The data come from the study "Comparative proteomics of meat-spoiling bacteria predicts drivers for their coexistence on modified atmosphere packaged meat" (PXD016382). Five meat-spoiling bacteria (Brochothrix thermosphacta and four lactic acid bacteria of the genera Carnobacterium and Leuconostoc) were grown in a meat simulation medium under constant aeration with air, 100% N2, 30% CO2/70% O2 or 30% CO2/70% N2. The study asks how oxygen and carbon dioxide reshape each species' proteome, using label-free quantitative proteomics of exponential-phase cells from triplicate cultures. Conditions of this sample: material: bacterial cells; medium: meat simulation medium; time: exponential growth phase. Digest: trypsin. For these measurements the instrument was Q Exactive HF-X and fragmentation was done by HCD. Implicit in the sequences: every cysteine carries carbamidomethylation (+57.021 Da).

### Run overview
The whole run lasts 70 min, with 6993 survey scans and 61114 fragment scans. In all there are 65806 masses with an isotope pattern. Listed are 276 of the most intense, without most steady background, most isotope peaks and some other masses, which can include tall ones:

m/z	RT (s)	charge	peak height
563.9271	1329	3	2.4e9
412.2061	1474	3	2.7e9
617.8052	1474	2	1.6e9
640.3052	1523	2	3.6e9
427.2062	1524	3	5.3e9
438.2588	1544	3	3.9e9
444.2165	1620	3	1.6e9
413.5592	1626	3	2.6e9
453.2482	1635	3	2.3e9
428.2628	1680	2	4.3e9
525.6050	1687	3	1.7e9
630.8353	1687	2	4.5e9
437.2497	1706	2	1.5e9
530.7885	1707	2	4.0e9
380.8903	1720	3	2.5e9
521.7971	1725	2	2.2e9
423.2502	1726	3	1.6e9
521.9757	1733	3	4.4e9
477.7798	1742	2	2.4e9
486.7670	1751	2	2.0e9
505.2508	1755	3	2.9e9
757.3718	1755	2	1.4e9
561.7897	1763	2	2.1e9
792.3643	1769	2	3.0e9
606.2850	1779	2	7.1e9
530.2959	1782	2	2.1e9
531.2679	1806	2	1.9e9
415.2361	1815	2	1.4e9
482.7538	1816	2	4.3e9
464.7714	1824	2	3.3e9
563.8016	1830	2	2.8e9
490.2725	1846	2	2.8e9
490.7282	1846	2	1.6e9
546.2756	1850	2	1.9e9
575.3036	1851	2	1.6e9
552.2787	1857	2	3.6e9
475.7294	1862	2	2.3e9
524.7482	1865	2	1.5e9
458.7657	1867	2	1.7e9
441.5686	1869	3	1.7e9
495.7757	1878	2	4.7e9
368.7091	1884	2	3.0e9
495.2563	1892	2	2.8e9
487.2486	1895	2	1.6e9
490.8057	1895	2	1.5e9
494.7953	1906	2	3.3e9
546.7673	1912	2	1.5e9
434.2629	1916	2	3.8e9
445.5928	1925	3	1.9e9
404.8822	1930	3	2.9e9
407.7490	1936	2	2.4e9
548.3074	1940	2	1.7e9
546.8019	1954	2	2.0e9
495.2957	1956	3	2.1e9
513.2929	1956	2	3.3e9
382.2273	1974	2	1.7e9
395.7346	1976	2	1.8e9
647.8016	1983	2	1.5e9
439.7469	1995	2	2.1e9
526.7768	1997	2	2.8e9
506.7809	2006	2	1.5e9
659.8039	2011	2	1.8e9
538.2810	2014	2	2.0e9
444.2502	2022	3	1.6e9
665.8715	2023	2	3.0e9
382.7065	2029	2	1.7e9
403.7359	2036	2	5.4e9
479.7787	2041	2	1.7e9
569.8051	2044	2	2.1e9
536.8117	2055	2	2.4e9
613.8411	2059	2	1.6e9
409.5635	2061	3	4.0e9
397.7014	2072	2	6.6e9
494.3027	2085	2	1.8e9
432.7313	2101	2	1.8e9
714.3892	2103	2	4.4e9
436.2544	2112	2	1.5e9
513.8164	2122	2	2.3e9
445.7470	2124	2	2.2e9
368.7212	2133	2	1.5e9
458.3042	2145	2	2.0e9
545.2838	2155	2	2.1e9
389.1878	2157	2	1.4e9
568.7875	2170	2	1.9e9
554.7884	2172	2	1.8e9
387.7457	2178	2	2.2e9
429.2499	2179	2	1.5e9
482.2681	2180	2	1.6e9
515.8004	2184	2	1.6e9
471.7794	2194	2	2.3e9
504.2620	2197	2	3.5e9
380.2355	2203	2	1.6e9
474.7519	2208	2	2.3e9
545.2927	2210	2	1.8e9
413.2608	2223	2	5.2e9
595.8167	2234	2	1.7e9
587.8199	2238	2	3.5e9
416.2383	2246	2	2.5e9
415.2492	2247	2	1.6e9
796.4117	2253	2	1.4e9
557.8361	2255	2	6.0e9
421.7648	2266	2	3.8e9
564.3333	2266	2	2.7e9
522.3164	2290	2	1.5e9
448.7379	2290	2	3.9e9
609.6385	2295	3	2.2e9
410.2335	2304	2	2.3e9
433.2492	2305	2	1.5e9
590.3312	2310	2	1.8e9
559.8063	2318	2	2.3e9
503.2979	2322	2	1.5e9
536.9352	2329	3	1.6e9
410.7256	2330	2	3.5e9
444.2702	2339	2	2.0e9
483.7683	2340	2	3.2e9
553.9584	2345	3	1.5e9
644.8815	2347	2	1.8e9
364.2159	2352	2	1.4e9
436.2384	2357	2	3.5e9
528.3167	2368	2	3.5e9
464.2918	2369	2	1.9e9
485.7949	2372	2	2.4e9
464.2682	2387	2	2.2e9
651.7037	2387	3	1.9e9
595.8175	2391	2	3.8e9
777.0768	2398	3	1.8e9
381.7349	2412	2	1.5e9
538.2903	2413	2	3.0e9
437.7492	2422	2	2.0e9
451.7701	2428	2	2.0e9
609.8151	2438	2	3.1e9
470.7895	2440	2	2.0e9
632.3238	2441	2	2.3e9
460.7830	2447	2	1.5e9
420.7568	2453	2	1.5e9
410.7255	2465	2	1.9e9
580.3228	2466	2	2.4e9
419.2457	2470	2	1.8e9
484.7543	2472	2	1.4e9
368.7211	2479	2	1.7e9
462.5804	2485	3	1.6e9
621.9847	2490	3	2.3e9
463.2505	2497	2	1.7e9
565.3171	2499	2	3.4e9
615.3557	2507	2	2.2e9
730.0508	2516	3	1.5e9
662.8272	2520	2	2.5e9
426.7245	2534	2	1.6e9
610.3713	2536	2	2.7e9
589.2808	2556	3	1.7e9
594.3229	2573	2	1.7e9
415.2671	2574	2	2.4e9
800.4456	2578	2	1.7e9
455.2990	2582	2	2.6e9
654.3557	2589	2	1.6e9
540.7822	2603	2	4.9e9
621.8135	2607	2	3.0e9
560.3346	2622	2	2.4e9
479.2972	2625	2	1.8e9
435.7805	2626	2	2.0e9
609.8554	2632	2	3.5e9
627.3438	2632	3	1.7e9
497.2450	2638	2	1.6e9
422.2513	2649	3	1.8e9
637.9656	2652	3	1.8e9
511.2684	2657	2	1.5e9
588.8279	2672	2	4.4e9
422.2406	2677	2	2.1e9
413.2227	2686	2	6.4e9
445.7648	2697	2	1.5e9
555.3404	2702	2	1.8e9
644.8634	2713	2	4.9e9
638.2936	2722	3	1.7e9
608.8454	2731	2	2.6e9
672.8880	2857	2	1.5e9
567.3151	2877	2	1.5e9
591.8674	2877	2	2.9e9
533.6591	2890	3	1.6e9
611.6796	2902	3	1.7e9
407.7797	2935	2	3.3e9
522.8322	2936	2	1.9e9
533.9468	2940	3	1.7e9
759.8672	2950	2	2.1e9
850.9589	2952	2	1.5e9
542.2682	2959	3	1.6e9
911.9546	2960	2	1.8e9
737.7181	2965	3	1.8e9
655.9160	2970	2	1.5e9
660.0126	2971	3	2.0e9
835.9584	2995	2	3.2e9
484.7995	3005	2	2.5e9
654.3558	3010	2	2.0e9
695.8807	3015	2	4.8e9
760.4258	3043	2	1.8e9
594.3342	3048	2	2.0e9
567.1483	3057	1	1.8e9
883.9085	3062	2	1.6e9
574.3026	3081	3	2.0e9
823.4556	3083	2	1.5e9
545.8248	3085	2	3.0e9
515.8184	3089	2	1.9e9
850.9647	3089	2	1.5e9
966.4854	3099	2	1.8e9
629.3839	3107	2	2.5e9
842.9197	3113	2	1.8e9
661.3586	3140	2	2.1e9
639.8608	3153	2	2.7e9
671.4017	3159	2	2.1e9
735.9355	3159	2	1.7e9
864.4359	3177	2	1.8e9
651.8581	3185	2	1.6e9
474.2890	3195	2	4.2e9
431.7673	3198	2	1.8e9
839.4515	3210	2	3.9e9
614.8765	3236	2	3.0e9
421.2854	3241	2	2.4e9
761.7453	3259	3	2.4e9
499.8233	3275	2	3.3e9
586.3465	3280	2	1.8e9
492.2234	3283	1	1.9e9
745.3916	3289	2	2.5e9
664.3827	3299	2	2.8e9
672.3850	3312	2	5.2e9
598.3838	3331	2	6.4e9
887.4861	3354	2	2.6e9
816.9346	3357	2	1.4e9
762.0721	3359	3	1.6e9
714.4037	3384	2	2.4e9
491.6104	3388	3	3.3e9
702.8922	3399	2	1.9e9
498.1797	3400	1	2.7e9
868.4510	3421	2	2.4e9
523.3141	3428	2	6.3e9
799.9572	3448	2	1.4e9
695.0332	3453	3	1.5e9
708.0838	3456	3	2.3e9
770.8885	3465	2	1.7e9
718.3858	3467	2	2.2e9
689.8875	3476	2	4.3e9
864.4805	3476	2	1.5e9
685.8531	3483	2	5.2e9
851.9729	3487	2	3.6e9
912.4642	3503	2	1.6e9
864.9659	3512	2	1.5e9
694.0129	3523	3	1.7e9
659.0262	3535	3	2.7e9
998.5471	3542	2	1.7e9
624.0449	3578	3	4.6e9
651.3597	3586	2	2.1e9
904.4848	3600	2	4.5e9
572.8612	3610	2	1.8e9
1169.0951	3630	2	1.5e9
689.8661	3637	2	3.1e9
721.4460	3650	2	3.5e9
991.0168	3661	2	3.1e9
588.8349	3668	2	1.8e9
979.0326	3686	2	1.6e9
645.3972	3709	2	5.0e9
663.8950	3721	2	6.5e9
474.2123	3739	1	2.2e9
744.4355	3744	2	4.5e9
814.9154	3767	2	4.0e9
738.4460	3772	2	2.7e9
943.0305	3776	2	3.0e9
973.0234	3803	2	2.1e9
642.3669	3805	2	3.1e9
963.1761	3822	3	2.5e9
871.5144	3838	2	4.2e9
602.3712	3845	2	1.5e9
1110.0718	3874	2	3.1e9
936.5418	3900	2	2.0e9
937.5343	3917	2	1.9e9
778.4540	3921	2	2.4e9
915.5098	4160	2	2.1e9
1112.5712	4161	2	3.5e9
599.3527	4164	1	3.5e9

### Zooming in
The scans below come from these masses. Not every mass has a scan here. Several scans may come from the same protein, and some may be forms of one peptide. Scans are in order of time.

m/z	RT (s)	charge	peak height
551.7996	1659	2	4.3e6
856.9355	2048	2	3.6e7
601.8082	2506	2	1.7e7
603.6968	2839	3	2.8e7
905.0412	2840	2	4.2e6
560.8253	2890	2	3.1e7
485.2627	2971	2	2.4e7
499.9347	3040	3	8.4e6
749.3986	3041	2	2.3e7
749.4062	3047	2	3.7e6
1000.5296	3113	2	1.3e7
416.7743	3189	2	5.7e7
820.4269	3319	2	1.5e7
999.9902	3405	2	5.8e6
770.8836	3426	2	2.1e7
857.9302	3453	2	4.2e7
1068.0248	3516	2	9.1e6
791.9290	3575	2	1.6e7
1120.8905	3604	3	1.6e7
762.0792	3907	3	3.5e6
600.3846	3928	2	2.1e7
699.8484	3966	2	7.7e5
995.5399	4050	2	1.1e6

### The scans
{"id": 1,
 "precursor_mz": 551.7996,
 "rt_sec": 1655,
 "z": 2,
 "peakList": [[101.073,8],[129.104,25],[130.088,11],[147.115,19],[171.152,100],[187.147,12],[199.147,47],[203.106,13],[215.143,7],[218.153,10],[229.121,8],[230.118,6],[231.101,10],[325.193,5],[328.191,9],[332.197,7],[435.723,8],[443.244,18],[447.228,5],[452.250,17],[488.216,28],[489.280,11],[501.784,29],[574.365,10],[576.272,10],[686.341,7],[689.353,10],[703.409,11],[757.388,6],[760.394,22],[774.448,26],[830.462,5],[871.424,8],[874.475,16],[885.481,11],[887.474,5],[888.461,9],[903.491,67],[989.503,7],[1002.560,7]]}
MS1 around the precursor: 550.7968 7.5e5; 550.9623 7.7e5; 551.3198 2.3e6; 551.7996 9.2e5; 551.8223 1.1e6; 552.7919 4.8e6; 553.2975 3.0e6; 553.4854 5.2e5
Annotation:
101.073 → immonium Q
129.104 → y1-H2O
130.088 → y1-NH3
147.115 → y1
187.147 → a2
215.143 → b2
325.193 → b3-H2O
332.197 → y3
435.723 → y8-H2O++
447.228 → y4
576.272 → y5
689.353 → y6
760.394 → y7
871.424 → y8-NH3
888.461 → y8
989.503 → y9
Proposed sequence: ITQAIEN(+0.98)GQK
Estimated probability: 99%
Source protein: Single-stranded-DNA-specific exonuclease RecJ (recJ, A0A7Z8CYG0)

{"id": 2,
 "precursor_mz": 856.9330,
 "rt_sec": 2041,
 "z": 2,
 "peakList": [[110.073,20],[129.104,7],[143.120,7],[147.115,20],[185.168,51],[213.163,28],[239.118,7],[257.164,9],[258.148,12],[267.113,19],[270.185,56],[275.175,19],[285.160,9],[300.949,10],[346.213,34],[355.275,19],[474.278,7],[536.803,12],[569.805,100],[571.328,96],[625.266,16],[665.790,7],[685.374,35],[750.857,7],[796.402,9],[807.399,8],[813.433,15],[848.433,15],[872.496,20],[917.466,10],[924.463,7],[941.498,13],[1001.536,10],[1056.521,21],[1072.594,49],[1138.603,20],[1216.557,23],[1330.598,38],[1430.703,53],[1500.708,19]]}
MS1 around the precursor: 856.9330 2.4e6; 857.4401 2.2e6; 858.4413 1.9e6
Annotation:
129.104 → y1-H2O
147.115 → y1
185.168 → a2
213.163 → b2
257.164 → y2-H2O
258.148 → y2-NH3
270.185 → b3
275.175 → y2
285.160 → int(GLN)
346.213 → y3
474.278 → y4
571.328 → y5
685.374 → y6
750.857 → y13++
796.402 → y7-NH3
807.399 → y14++
813.433 → y7
924.463 → y8-NH3
941.498 → y8
1056.521 → y9
1216.557 → y10
1330.598 → y11
1500.708 → y13
Proposed sequence: VIGLNCDQQNPQAQK
Estimated probability: 99%
Source protein: N-acetyltransferase (CKN69_07025, A0A2R8A355)

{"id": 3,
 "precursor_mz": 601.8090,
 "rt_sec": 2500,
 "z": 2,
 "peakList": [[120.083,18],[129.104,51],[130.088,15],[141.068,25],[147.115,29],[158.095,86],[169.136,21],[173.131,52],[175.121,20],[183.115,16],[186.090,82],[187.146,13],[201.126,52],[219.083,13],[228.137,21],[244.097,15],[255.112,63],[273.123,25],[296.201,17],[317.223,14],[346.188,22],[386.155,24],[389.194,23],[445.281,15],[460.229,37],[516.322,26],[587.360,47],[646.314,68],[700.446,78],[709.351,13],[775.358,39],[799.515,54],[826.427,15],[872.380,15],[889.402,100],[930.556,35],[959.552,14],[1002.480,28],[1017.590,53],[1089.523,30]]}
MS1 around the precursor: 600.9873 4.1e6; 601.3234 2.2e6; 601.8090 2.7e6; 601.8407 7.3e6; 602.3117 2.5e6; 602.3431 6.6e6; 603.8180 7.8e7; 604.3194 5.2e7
Annotation:
158.095 → y1-NH3
173.131 → a2
175.121 → y1
183.115 → b2-H2O
201.126 → b2
228.137 → int(IN)
244.097 → int(NE)
296.201 → b3-H2O
346.188 → y3
460.229 → y4
646.314 → y5
775.358 → y6
872.380 → y7-NH3
889.402 → y7
1002.480 → y8
1089.523 → y9
Proposed sequence: LSINEWNGNR
Estimated probability: 99%
Source protein: Single-stranded-DNA-specific exonuclease RecJ (recJ, A0A7Z8CYG0)
Probably co-isolated: NASMVLAAQAVK [z=2] - y1 147.115, b2 186.090, b3 273.123, y3 317.223, y4 445.281, y5 516.322, y6 587.360, y7 700.446, y8 799.515, y9 930.556, y10 1017.590

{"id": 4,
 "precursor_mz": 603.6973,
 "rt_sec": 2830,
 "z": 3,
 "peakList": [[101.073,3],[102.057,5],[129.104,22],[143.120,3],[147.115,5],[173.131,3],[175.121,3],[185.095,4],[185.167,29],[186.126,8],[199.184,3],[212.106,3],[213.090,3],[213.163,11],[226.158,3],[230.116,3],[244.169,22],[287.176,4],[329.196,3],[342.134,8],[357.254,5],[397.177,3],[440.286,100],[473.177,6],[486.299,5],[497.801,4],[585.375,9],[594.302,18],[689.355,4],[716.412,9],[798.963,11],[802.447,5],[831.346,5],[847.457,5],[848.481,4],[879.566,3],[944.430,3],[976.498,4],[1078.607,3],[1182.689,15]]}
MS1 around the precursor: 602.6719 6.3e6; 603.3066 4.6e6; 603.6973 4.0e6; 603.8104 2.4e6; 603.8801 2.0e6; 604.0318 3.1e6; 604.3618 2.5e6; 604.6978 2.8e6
Annotation:
102.057 → immonium E
129.104 → y1-H2O
147.115 → y1
185.167 → a2
212.106 → int(GAT-H2O)
213.163 → b2
230.116 → int(GAT)
287.176 → int(TGK)
689.355 → y6
798.963 → y16++
802.447 → y7
1182.689 → y11
Proposed sequence: IVGATGKPALVLNIDAEK
Estimated probability: 90%
Source protein: Single-stranded-DNA-specific exonuclease RecJ (recJ, A0A7Z8CYG0)

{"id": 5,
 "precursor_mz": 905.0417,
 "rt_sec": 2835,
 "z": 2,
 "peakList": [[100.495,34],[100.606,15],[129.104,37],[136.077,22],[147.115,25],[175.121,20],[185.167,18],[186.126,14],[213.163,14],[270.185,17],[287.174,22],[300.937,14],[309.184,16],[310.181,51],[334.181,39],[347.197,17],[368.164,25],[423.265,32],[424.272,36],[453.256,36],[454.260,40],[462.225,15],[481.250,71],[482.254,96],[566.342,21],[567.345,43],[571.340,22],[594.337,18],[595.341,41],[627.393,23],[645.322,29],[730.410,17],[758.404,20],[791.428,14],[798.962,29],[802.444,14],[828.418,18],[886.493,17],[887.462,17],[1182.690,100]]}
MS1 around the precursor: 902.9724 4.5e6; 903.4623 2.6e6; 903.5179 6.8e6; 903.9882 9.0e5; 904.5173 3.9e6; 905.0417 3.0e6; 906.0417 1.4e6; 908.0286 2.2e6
Same neutral mass as scan 4, in a different charge state and at about the same time. Recurring here: scan 4's b2, y1, y7, y11 and y16++.
Annotation:
129.104 → y1-H2O
147.115 → y1
185.167 → a2
213.163 → b2
270.185 → b3
287.174 → int(TGK)
347.197 → y3
462.225 → y4
627.393 → b7
798.962 → y16++
802.444 → y7
1182.690 → y11
Proposed sequence: IVGATGKPALVLNIDAEK
Estimated probability: 90%
Source protein: Single-stranded-DNA-specific exonuclease RecJ (recJ, A0A7Z8CYG0)

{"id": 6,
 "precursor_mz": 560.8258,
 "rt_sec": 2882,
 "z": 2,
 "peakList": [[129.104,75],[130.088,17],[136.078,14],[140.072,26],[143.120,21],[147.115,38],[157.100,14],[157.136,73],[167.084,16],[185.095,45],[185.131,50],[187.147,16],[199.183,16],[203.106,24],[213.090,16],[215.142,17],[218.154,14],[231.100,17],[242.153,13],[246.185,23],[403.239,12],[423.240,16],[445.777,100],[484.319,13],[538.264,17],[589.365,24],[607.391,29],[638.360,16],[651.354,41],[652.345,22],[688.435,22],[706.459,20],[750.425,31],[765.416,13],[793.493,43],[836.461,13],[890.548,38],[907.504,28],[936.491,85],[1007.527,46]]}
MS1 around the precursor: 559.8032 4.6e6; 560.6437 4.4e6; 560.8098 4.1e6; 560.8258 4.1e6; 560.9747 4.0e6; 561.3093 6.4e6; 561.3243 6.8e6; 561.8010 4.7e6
Annotation:
129.104 → y1-H2O
130.088 → y1-NH3
136.078 → immonium Y
147.115 → y1
203.106 → a2
213.090 → b2-H2O
218.154 → y2
231.100 → b2
445.777 → y8++
607.391 → y5
706.459 → y6
793.493 → y7
890.548 → y8
Proposed sequence: ETPSVYLLAK
Estimated probability: 99%
Source protein: Single-stranded-DNA-specific exonuclease RecJ (recJ, A0A7Z8CYG0)
Probably co-isolated: IAGEVLDTFR [z=2] - b2 185.131, b3 242.153, y3 423.240, y5 651.354, y6 750.425, y8 936.491, y9 1007.527

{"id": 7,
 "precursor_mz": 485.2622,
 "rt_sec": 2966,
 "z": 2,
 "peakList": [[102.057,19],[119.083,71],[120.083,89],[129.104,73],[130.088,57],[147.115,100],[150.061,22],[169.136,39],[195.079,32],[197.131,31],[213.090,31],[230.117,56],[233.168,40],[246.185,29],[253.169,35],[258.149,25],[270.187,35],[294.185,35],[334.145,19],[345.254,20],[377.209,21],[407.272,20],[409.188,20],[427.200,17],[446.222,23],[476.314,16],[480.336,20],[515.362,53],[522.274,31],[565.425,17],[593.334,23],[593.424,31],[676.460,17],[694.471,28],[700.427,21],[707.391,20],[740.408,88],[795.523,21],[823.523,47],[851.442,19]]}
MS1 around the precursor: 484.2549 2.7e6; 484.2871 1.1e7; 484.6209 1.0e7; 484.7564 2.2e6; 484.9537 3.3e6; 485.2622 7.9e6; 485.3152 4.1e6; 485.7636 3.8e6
Annotation:
102.057 → immonium E
120.083 → immonium F
129.104 → y1-H2O
130.088 → y1-NH3
147.115 → y1
213.090 → b2-NH3
230.117 → b2
294.185 → y2
334.145 → int(FGE)
407.272 → y3
593.334 → y5
740.408 → y6
851.442 → y7-NH3
Proposed sequence: TQFGELFK
Estimated probability: 99%
Source protein: Single-stranded-DNA-specific exonuclease RecJ (recJ, A0A7Z8CYG0)

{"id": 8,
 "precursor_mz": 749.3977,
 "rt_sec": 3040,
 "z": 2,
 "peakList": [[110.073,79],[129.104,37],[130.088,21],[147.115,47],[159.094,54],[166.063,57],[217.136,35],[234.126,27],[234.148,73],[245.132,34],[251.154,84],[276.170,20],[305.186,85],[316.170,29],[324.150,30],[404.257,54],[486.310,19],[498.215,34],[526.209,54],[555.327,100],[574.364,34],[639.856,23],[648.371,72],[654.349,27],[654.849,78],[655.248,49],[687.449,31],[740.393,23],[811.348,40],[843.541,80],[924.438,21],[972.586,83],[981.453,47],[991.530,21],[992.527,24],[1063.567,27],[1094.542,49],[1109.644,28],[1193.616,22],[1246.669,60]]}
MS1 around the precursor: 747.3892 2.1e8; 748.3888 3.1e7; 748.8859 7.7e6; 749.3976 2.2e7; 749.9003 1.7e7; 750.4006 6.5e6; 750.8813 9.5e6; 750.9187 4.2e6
Annotation:
110.073 → immonium H
129.104 → y1-H2O
130.088 → y1-NH3
147.115 → y1
159.094 → immonium W
234.148 → y2
305.186 → y3
324.150 → int(WH)
404.257 → y4
498.215 → a4
526.209 → b4
555.327 → y11++
574.364 → y6
639.856 → y12-NH3++
648.371 → y12++
687.449 → y7
740.393 → precursor-H2O++
811.348 → b7
843.541 → y9
924.438 → b8
972.586 → y10
981.453 → b9
1094.542 → b10
1109.644 → y11
1193.616 → b11
Proposed sequence: SDWHEGVLGIVASK
Estimated probability: 99%
Source protein: Single-stranded-DNA-specific exonuclease RecJ (recJ, A0A7Z8CYG0)

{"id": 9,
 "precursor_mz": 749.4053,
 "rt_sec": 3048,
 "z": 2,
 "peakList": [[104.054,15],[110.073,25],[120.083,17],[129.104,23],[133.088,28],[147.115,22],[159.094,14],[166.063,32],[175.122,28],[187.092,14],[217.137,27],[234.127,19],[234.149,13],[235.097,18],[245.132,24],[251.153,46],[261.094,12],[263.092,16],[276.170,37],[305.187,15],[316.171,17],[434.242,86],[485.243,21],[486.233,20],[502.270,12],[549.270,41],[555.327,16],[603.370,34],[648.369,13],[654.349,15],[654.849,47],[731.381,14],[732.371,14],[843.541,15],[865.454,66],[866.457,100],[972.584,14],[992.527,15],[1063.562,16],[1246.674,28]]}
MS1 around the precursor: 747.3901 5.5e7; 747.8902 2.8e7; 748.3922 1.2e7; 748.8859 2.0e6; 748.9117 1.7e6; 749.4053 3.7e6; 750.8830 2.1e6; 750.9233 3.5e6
Same precursor as scan 8 and at about the same time. Shared peaks include that scan's y1, y2, y3, y9, y10, y11++ and y12++.
Annotation:
110.073 → immonium H
129.104 → y1-H2O
147.115 → y1
159.094 → immonium W
234.149 → y2
305.187 → y3
555.327 → y11++
648.369 → y12++
843.541 → y9
972.584 → y10
Proposed sequence: SDWHEGVLGIVASK
Estimated probability: 90%
Source protein: Single-stranded-DNA-specific exonuclease RecJ (recJ, A0A7Z8CYG0)

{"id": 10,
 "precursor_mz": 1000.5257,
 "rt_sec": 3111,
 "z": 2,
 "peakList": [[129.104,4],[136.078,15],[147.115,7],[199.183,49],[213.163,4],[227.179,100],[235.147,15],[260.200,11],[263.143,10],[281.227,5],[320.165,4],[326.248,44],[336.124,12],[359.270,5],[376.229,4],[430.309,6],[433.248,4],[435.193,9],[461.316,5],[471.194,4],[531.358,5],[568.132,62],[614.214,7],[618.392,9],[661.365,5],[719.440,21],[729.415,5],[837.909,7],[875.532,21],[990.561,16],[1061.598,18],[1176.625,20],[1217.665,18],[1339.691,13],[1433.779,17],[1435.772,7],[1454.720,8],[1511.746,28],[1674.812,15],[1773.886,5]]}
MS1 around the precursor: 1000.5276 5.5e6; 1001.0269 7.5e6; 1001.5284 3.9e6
Annotation:
129.104 → y1-H2O
136.078 → immonium Y
147.115 → y1
199.183 → a2
213.163 → int(IV)
227.179 → b2
235.147 → int(VY-CO)
260.200 → y2
263.143 → int(VY)
320.165 → int(VYG)
326.248 → b3
336.124 → int(YGD)
359.270 → y3
376.229 → int(IVY)
430.309 → y4
433.248 → int(IVYG)
435.193 → int(VYGD)
531.358 → y5
618.392 → y6
661.365 → b6
719.440 → y7
837.909 → y16++
875.532 → y9
990.561 → y10
1061.598 → y11
1176.625 → y12
1339.691 → y13
1454.720 → y14
1511.746 → y15
1674.812 → y16
1773.886 → y17
Proposed sequence: IIVYGDYDADGVTSTAVLK
Estimated probability: 99%
Source protein: Single-stranded-DNA-specific exonuclease RecJ (recJ, A0A7Z8CYG0)

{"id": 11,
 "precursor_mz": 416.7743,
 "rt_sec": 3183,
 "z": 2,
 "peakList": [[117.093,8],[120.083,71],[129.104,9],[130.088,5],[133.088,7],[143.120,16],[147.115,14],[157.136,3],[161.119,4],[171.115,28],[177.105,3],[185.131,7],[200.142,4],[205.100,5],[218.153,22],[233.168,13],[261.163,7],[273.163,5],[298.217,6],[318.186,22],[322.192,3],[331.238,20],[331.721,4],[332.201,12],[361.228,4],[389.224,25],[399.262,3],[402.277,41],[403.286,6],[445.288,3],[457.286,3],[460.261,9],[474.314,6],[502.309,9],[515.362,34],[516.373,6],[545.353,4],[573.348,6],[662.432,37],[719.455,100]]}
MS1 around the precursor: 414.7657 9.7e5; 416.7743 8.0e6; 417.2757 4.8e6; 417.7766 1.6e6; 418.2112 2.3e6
Annotation:
120.083 → immonium F
129.104 → y1-H2O
130.088 → y1-NH3
143.120 → a2
147.115 → y1
157.136 → int(LA-CO)
171.115 → b2
177.105 → int(GF-CO)
185.131 → int(LA)
200.142 → y2-H2O
205.100 → int(GF)
218.153 → y2
233.168 → int(FL-CO)
261.163 → int(FL)
298.217 → int(LAL)
318.186 → b3
331.238 → y3
331.721 → y6++
332.201 → int(FLA)
389.224 → int(GFLA)
402.277 → y4
445.288 → int(FLAL)
474.314 → a5
502.309 → b5
515.362 → y5
662.432 → y6
719.455 → y7
Proposed sequence: LGFLALAK
Estimated probability: 99%
Source protein: Single-stranded-DNA-specific exonuclease RecJ (recJ, A0A7Z8CYG0)

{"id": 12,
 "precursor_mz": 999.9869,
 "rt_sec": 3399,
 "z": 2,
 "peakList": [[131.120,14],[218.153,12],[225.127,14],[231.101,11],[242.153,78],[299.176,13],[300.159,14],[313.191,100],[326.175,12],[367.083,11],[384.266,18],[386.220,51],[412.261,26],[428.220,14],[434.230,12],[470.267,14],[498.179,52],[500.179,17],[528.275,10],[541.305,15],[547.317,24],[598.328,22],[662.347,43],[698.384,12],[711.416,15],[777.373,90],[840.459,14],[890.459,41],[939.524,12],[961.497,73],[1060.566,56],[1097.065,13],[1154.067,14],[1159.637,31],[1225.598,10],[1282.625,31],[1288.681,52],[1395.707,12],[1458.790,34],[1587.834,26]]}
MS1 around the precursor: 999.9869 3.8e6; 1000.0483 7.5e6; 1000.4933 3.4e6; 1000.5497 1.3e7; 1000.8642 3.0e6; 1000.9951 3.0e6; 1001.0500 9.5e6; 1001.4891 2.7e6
Annotation:
231.101 → b2
326.175 → b3-H2O
386.220 → y3
1225.598 → y10
1282.625 → y11
1395.707 → y12
Proposed sequence: ETIEMLGGEVDYYIPNR
Estimated probability: 90%
Source protein: Single-stranded-DNA-specific exonuclease RecJ (recJ, A0A7Z8CYG0)

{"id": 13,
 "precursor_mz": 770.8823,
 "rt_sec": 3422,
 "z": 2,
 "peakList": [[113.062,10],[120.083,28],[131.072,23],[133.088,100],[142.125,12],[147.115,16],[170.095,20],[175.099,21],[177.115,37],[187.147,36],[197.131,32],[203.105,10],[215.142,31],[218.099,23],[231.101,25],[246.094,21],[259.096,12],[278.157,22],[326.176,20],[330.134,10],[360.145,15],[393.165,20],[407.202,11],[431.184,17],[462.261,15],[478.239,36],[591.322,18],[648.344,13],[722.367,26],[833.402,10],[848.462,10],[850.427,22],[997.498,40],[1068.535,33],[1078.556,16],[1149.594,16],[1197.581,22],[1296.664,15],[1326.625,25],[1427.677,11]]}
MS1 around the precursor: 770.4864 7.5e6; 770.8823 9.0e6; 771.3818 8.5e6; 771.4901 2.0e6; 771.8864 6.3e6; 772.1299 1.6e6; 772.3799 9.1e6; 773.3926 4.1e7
Annotation:
120.083 → immonium F
147.115 → y1
187.147 → a2
197.131 → b2-H2O
203.105 → int(TE-CO)
215.142 → b2
231.101 → int(TE)
259.096 → int(EE)
278.157 → y2
326.176 → b3-H2O
330.134 → int(EEA)
360.145 → int(TEE)
407.202 → y3
431.184 → int(TEEA)
478.239 → y4
591.322 → y5
722.367 → y6
833.402 → y7-NH3
850.427 → y7
997.498 → y8
1068.535 → y9
1197.581 → y10
1326.625 → y11
1427.677 → y12
Proposed sequence: ITEEAFQMIAEMK
Estimated probability: 99%
Source protein: a variant or close relative of Single-stranded-DNA-specific exonuclease RecJ (recJ, A0A7Z8CYG0)

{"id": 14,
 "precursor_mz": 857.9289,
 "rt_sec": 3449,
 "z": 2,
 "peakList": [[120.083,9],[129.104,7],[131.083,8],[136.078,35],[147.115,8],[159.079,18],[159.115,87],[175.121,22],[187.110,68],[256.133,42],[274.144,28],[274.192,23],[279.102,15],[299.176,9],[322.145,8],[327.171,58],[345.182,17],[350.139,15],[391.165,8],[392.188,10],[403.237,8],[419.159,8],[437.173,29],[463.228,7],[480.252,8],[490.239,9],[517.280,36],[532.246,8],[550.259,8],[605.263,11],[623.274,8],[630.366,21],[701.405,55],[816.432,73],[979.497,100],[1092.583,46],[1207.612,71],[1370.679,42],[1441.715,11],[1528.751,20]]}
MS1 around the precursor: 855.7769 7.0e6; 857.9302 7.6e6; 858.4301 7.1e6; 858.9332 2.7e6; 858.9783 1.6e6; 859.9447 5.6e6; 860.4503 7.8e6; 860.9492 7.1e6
Annotation:
131.083 → int(SA-CO)
136.078 → immonium Y
159.079 → int(SA)
159.115 → a2
175.121 → y1
187.110 → b2
256.133 → b3-H2O
274.144 → b3
274.192 → y2
279.102 → int(YD)
299.176 → int(AIN)
322.145 → int(SAY)
327.171 → b4-H2O
345.182 → b4
350.139 → int(AYD)
392.188 → int(YDL)
403.237 → y3
437.173 → int(SAYD)
463.228 → int(AYDL)
490.239 → b5-H2O
517.280 → y4
605.263 → b6-H2O
623.274 → b6
630.366 → y5
701.405 → y6
816.432 → y7
979.497 → y8
1092.583 → y9
1207.612 → y10
1370.679 → y11
1441.715 → y12
1528.751 → y13
Proposed sequence: SVSAYDLYDAINEVR
Estimated probability: 99%
Source protein: Single-stranded-DNA-specific exonuclease RecJ (recJ, A0A7Z8CYG0)

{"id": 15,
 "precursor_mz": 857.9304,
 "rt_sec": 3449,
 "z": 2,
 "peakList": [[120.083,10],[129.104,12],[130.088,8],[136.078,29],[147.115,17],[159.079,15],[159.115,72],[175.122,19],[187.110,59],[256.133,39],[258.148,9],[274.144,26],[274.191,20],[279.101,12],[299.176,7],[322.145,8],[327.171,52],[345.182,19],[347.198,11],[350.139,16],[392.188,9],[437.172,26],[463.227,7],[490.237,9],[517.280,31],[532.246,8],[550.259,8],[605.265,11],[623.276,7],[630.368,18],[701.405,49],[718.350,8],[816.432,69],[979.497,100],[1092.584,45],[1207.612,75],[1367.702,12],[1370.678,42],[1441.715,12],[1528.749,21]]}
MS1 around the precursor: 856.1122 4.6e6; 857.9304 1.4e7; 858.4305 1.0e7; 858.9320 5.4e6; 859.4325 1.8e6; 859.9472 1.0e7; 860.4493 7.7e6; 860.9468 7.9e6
Same precursor as scan 14 and at about the same time. The peaks in common include scan 14's y6, y7, y8, y9, y10, y11, y12 and y13.
Annotation:
136.078 → immonium Y
159.079 → int(SA)
159.115 → a2
175.122 → y1
187.110 → b2
256.133 → b3-H2O
258.148 → int(VSA)
274.144 → b3
274.191 → y2
279.101 → int(YD)
299.176 → int(AIN)
322.145 → int(SAY)
327.171 → b4-H2O
345.182 → b4
350.139 → int(AYD)
392.188 → int(YDL)
437.172 → int(SAYD)
463.227 → int(AYDL)
490.237 → b5-H2O
517.280 → y4
605.265 → b6-H2O
623.276 → b6
630.368 → y5
701.405 → y6
718.350 → b7-H2O
816.432 → y7
979.497 → y8
1092.584 → y9
1207.612 → y10
1370.678 → y11
1441.715 → y12
1528.749 → y13
Proposed sequence: SVSAYDLYDAINEVR
Estimated probability: 99%
Source protein: Single-stranded-DNA-specific exonuclease RecJ (recJ, A0A7Z8CYG0)

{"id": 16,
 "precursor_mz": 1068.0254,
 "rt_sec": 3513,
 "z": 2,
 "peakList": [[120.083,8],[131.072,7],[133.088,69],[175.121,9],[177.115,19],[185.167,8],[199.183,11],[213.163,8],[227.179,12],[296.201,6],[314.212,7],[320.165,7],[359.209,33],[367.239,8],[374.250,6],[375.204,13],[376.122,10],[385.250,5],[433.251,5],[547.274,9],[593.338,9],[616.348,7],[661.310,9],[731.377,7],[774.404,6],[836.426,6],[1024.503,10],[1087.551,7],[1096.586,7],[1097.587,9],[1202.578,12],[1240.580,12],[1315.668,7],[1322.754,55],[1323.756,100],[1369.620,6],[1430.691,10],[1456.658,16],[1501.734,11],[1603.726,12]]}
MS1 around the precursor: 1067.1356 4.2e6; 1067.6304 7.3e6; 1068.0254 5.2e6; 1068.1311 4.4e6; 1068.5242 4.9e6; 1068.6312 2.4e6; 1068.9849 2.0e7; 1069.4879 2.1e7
Annotation:
120.083 → immonium F
175.121 → y1
185.167 → a2
213.163 → b2
296.201 → b3-H2O
314.212 → b3
320.165 → int(TAF)
359.209 → y3
367.239 → b4-H2O
385.250 → b4
547.274 → y5
774.404 → y7
1024.503 → y9
1240.580 → y11
1369.620 → y12
1456.658 → y13
1603.726 → y14
Proposed sequence: LVTAFFSESESYLNGMPSR
Estimated probability: 99%
Source protein: Single-stranded-DNA-specific exonuclease RecJ (recJ, A0A7Z8CYG0)

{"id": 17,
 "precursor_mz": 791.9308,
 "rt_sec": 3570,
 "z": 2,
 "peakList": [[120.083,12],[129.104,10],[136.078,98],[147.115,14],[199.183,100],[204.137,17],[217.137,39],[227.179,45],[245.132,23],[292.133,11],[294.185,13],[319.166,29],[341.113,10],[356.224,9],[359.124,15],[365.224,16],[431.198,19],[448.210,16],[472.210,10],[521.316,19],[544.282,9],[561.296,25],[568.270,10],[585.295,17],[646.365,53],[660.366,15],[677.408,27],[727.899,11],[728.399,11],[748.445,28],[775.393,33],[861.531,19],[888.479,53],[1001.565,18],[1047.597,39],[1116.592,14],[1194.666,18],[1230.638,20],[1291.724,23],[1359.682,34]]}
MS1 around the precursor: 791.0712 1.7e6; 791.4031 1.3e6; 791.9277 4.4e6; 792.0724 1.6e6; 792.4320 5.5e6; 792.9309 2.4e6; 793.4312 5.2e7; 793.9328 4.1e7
Annotation:
120.083 → immonium F
129.104 → y1-H2O
136.078 → immonium Y
147.115 → y1
217.137 → int(PF-CO)
245.132 → int(PF)
292.133 → b3
294.185 → y2
365.224 → y3
431.198 → int(PFGE)
521.316 → y5
544.282 → int(PFGEL)
646.365 → y13++
677.408 → y7
727.899 → y14++
728.399 → y14++ M+1
748.445 → y8
861.531 → y9
1047.597 → y11
1194.666 → y12
1291.724 → y13
Proposed sequence: GAYPFGELAGVGVAFK
Estimated probability: 99%
Source protein: Single-stranded-DNA-specific exonuclease RecJ (recJ, A0A7Z8CYG0)

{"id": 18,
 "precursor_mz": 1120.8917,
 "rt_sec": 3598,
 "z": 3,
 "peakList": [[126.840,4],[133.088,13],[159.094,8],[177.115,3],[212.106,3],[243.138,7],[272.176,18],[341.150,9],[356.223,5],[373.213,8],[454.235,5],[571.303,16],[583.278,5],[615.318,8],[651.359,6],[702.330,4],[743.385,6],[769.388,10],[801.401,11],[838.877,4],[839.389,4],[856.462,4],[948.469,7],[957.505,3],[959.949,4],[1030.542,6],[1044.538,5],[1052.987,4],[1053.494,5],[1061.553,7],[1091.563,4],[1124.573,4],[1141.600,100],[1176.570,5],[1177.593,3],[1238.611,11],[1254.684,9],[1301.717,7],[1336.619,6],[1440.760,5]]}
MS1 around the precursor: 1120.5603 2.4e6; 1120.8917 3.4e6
Annotation:
159.094 → immonium W
212.106 → b2-H2O
243.138 → int(EL)
341.150 → int(PNE)
373.213 → y3
454.235 → int(PNEL)
571.303 → y11++
583.278 → int(PNELE)
615.318 → y6
702.330 → b6
743.385 → y7
801.401 → b7
838.877 → b14++
856.462 → y8
948.469 → b8
957.505 → y9
959.949 → b16++
1044.538 → y10
1052.987 → b17++
1053.494 → b17++ M+1
1061.553 → b9
1124.573 → y11-NH3
1141.600 → y11
1254.684 → y12
1336.619 → b11
1440.760 → y13
Proposed sequence: TQHSTFVFIDCPNELEWIPSTIQGNAPEK with an M+2 precursor
Estimated probability: 99%
Source protein: Single-stranded-DNA-specific exonuclease RecJ (recJ, A0A7Z8CYG0)

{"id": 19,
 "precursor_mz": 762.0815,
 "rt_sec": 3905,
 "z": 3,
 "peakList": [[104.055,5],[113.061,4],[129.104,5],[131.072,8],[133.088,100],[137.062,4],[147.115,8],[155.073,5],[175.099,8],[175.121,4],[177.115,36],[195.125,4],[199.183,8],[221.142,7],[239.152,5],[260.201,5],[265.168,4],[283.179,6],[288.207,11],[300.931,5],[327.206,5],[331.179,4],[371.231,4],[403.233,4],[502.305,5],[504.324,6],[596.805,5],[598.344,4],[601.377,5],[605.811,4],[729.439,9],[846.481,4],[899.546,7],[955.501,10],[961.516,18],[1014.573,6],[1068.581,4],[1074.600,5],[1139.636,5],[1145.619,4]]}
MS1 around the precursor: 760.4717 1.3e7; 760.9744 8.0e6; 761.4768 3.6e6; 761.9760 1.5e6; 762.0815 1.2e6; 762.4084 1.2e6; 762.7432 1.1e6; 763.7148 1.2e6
Annotation:
104.055 → immonium M
175.121 → y1
288.207 → y2
327.206 → int(QVV)
403.233 → y3
502.305 → y4
598.344 → b5
601.377 → y5
729.439 → y6
899.546 → y8
955.501 → b8
1014.573 → y9
1068.581 → b9
1139.636 → b10
1145.619 → y10
Proposed sequence: KPQLMLEDIAMDGLQVVDLR
Estimated probability: 99%
Source protein: Single-stranded-DNA-specific exonuclease RecJ (recJ, A0A7Z8CYG0)

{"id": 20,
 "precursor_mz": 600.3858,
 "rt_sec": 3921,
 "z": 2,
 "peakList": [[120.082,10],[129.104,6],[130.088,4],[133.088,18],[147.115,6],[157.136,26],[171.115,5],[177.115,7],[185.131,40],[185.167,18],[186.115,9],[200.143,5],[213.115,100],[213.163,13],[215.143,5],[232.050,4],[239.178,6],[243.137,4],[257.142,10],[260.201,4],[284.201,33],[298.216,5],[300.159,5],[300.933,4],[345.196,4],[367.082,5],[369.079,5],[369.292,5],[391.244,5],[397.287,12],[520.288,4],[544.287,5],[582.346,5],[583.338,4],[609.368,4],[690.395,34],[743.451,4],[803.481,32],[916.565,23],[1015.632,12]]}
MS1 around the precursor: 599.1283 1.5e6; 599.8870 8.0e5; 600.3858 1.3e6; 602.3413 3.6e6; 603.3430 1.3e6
Annotation:
129.104 → y1-H2O
130.088 → y1-NH3
147.115 → y1
157.136 → a2
171.115 → int(LG)
185.131 → b2
185.167 → int(LV-CO)
213.163 → int(LV)
215.143 → int(LE-CO)
243.137 → int(LE)
260.201 → y2
284.201 → b3
300.159 → int(GLE)
369.292 → a4
391.244 → y3
397.287 → b4
520.288 → y4
690.395 → y6
803.481 → y7
916.565 → y8
1015.632 → y9
Proposed sequence: ALVILGLEMLK
Estimated probability: 99%
Source protein: Single-stranded-DNA-specific exonuclease RecJ (recJ, A0A7Z8CYG0)

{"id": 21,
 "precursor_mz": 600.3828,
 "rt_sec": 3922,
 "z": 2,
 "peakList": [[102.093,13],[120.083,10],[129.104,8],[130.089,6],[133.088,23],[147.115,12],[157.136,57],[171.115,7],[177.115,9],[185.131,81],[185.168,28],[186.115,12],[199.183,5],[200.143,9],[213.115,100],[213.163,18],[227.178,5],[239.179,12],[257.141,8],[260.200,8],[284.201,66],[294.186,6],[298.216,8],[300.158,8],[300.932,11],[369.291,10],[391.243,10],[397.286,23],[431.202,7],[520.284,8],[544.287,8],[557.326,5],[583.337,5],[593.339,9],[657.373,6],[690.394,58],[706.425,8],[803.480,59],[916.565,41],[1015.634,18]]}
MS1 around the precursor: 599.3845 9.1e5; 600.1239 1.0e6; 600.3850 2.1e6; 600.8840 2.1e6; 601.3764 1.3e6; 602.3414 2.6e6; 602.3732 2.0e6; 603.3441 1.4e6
Same precursor as scan 20 and at about the same time. Recurring here: that scan's y1, y2, y3, y4, y6, y7, y8 and y9.
Annotation:
129.104 → y1-H2O
130.089 → y1-NH3
147.115 → y1
157.136 → a2
171.115 → int(LG)
185.131 → b2
185.168 → int(LV-CO)
199.183 → int(IL-CO)
213.163 → int(LV)
227.178 → int(IL)
260.200 → y2
284.201 → b3
300.158 → int(GLE)
369.291 → a4
391.243 → y3
397.286 → b4
431.202 → int(GLEM)
520.284 → y4
690.394 → y6
803.480 → y7
916.565 → y8
1015.634 → y9
Proposed sequence: ALVILGLEMLK
Estimated probability: 99%
Source protein: Single-stranded-DNA-specific exonuclease RecJ (recJ, A0A7Z8CYG0)

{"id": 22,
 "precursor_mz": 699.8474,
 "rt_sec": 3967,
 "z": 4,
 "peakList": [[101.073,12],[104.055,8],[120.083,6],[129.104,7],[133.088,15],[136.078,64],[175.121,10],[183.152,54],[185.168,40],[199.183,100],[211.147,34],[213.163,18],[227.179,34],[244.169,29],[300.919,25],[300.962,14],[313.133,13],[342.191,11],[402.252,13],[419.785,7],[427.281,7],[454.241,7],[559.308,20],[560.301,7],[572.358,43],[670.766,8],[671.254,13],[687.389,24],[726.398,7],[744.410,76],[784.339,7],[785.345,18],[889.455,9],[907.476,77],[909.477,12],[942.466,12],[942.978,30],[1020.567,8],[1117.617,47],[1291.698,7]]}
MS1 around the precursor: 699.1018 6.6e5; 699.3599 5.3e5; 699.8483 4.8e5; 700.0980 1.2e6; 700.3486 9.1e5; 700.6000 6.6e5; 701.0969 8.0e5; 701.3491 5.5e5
Annotation: none made
Proposed sequence: unassigned

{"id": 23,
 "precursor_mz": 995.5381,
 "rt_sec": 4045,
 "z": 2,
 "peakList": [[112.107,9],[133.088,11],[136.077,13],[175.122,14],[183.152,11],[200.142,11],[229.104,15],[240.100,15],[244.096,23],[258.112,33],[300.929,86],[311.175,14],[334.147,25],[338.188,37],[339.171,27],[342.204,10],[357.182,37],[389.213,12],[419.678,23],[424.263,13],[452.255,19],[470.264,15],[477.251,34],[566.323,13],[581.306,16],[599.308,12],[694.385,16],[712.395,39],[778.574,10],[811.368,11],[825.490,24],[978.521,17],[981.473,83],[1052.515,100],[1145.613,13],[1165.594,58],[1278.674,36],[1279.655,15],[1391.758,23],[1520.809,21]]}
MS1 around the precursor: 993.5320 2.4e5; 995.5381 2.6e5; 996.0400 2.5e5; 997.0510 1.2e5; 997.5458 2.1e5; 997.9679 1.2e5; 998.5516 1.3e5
Annotation:
136.077 → immonium Y
175.122 → y1
240.100 → b2-H2O
258.112 → b2
338.188 → y2
339.171 → b3-H2O
342.204 → int(VIE)
357.182 → b3
452.255 → b4-H2O
470.264 → b4
581.306 → b5-H2O
599.308 → b5
694.385 → b6-H2O
712.395 → b6
811.368 → y6
825.490 → b7
981.473 → y8
1052.515 → y9
1165.594 → y10
1278.674 → y11
1391.758 → y12
1520.809 → y13
Proposed sequence: EQVIELLIAGIQTEDYR
Estimated probability: 99%
Source protein: N-acetyltransferase (CKN69_07025, A0A2R8A355)

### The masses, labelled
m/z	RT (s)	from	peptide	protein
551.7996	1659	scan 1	ITQAIEN(+0.98)GQK	recJ
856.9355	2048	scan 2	VIGLNCDQQNPQAQK	N-acetyltransferase (A0A2R8A355)
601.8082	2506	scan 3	LSINEWNGNR	recJ
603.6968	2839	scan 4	IVGATGKPALVLNIDAEK	recJ
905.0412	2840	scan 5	IVGATGKPALVLNIDAEK	recJ
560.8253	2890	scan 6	ETPSVYLLAK	recJ
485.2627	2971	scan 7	TQFGELFK	recJ
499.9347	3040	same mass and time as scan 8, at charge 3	SDWHEGVLGIVASK	recJ
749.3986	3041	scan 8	SDWHEGVLGIVASK	recJ
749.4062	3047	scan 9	SDWHEGVLGIVASK	recJ
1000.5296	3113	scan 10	IIVYGDYDADGVTSTAVLK	recJ
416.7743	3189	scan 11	LGFLALAK	recJ
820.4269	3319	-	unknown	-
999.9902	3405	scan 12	ETIEMLGGEVDYYIPNR	recJ
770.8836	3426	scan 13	ITEEAFQMIAEMK	a variant or close relative of recJ
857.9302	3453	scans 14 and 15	SVSAYDLYDAINEVR	recJ
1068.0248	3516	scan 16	LVTAFFSESESYLNGMPSR	recJ
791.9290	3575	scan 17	GAYPFGELAGVGVAFK	recJ
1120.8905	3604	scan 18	TQHSTFVFIDCPNELEWIPSTIQGNAPEK with an M+2 precursor	recJ
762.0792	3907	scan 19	KPQLMLEDIAMDGLQVVDLR	recJ
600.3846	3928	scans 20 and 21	ALVILGLEMLK	recJ
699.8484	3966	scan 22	unknown	-
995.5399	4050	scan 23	EQVIELLIAGIQTEDYR	N-acetyltransferase (A0A2R8A355)

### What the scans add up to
- Scans 1, 3, 4, 5, 6, 7, 8, 9, 10, 11, 12, 13, 14, 15, 16, 17, 18, 19, 20 and 21: 16 peptides of Single-stranded-DNA-specific exonuclease RecJ (recJ, A0A7Z8CYG0) or of its close relatives.
- Scans 2 and 23: 2 peptides of N-acetyltransferase (CKN69_07025, A0A2R8A355). These scans cover residues 35-51 and 146-160 of its 190 residues.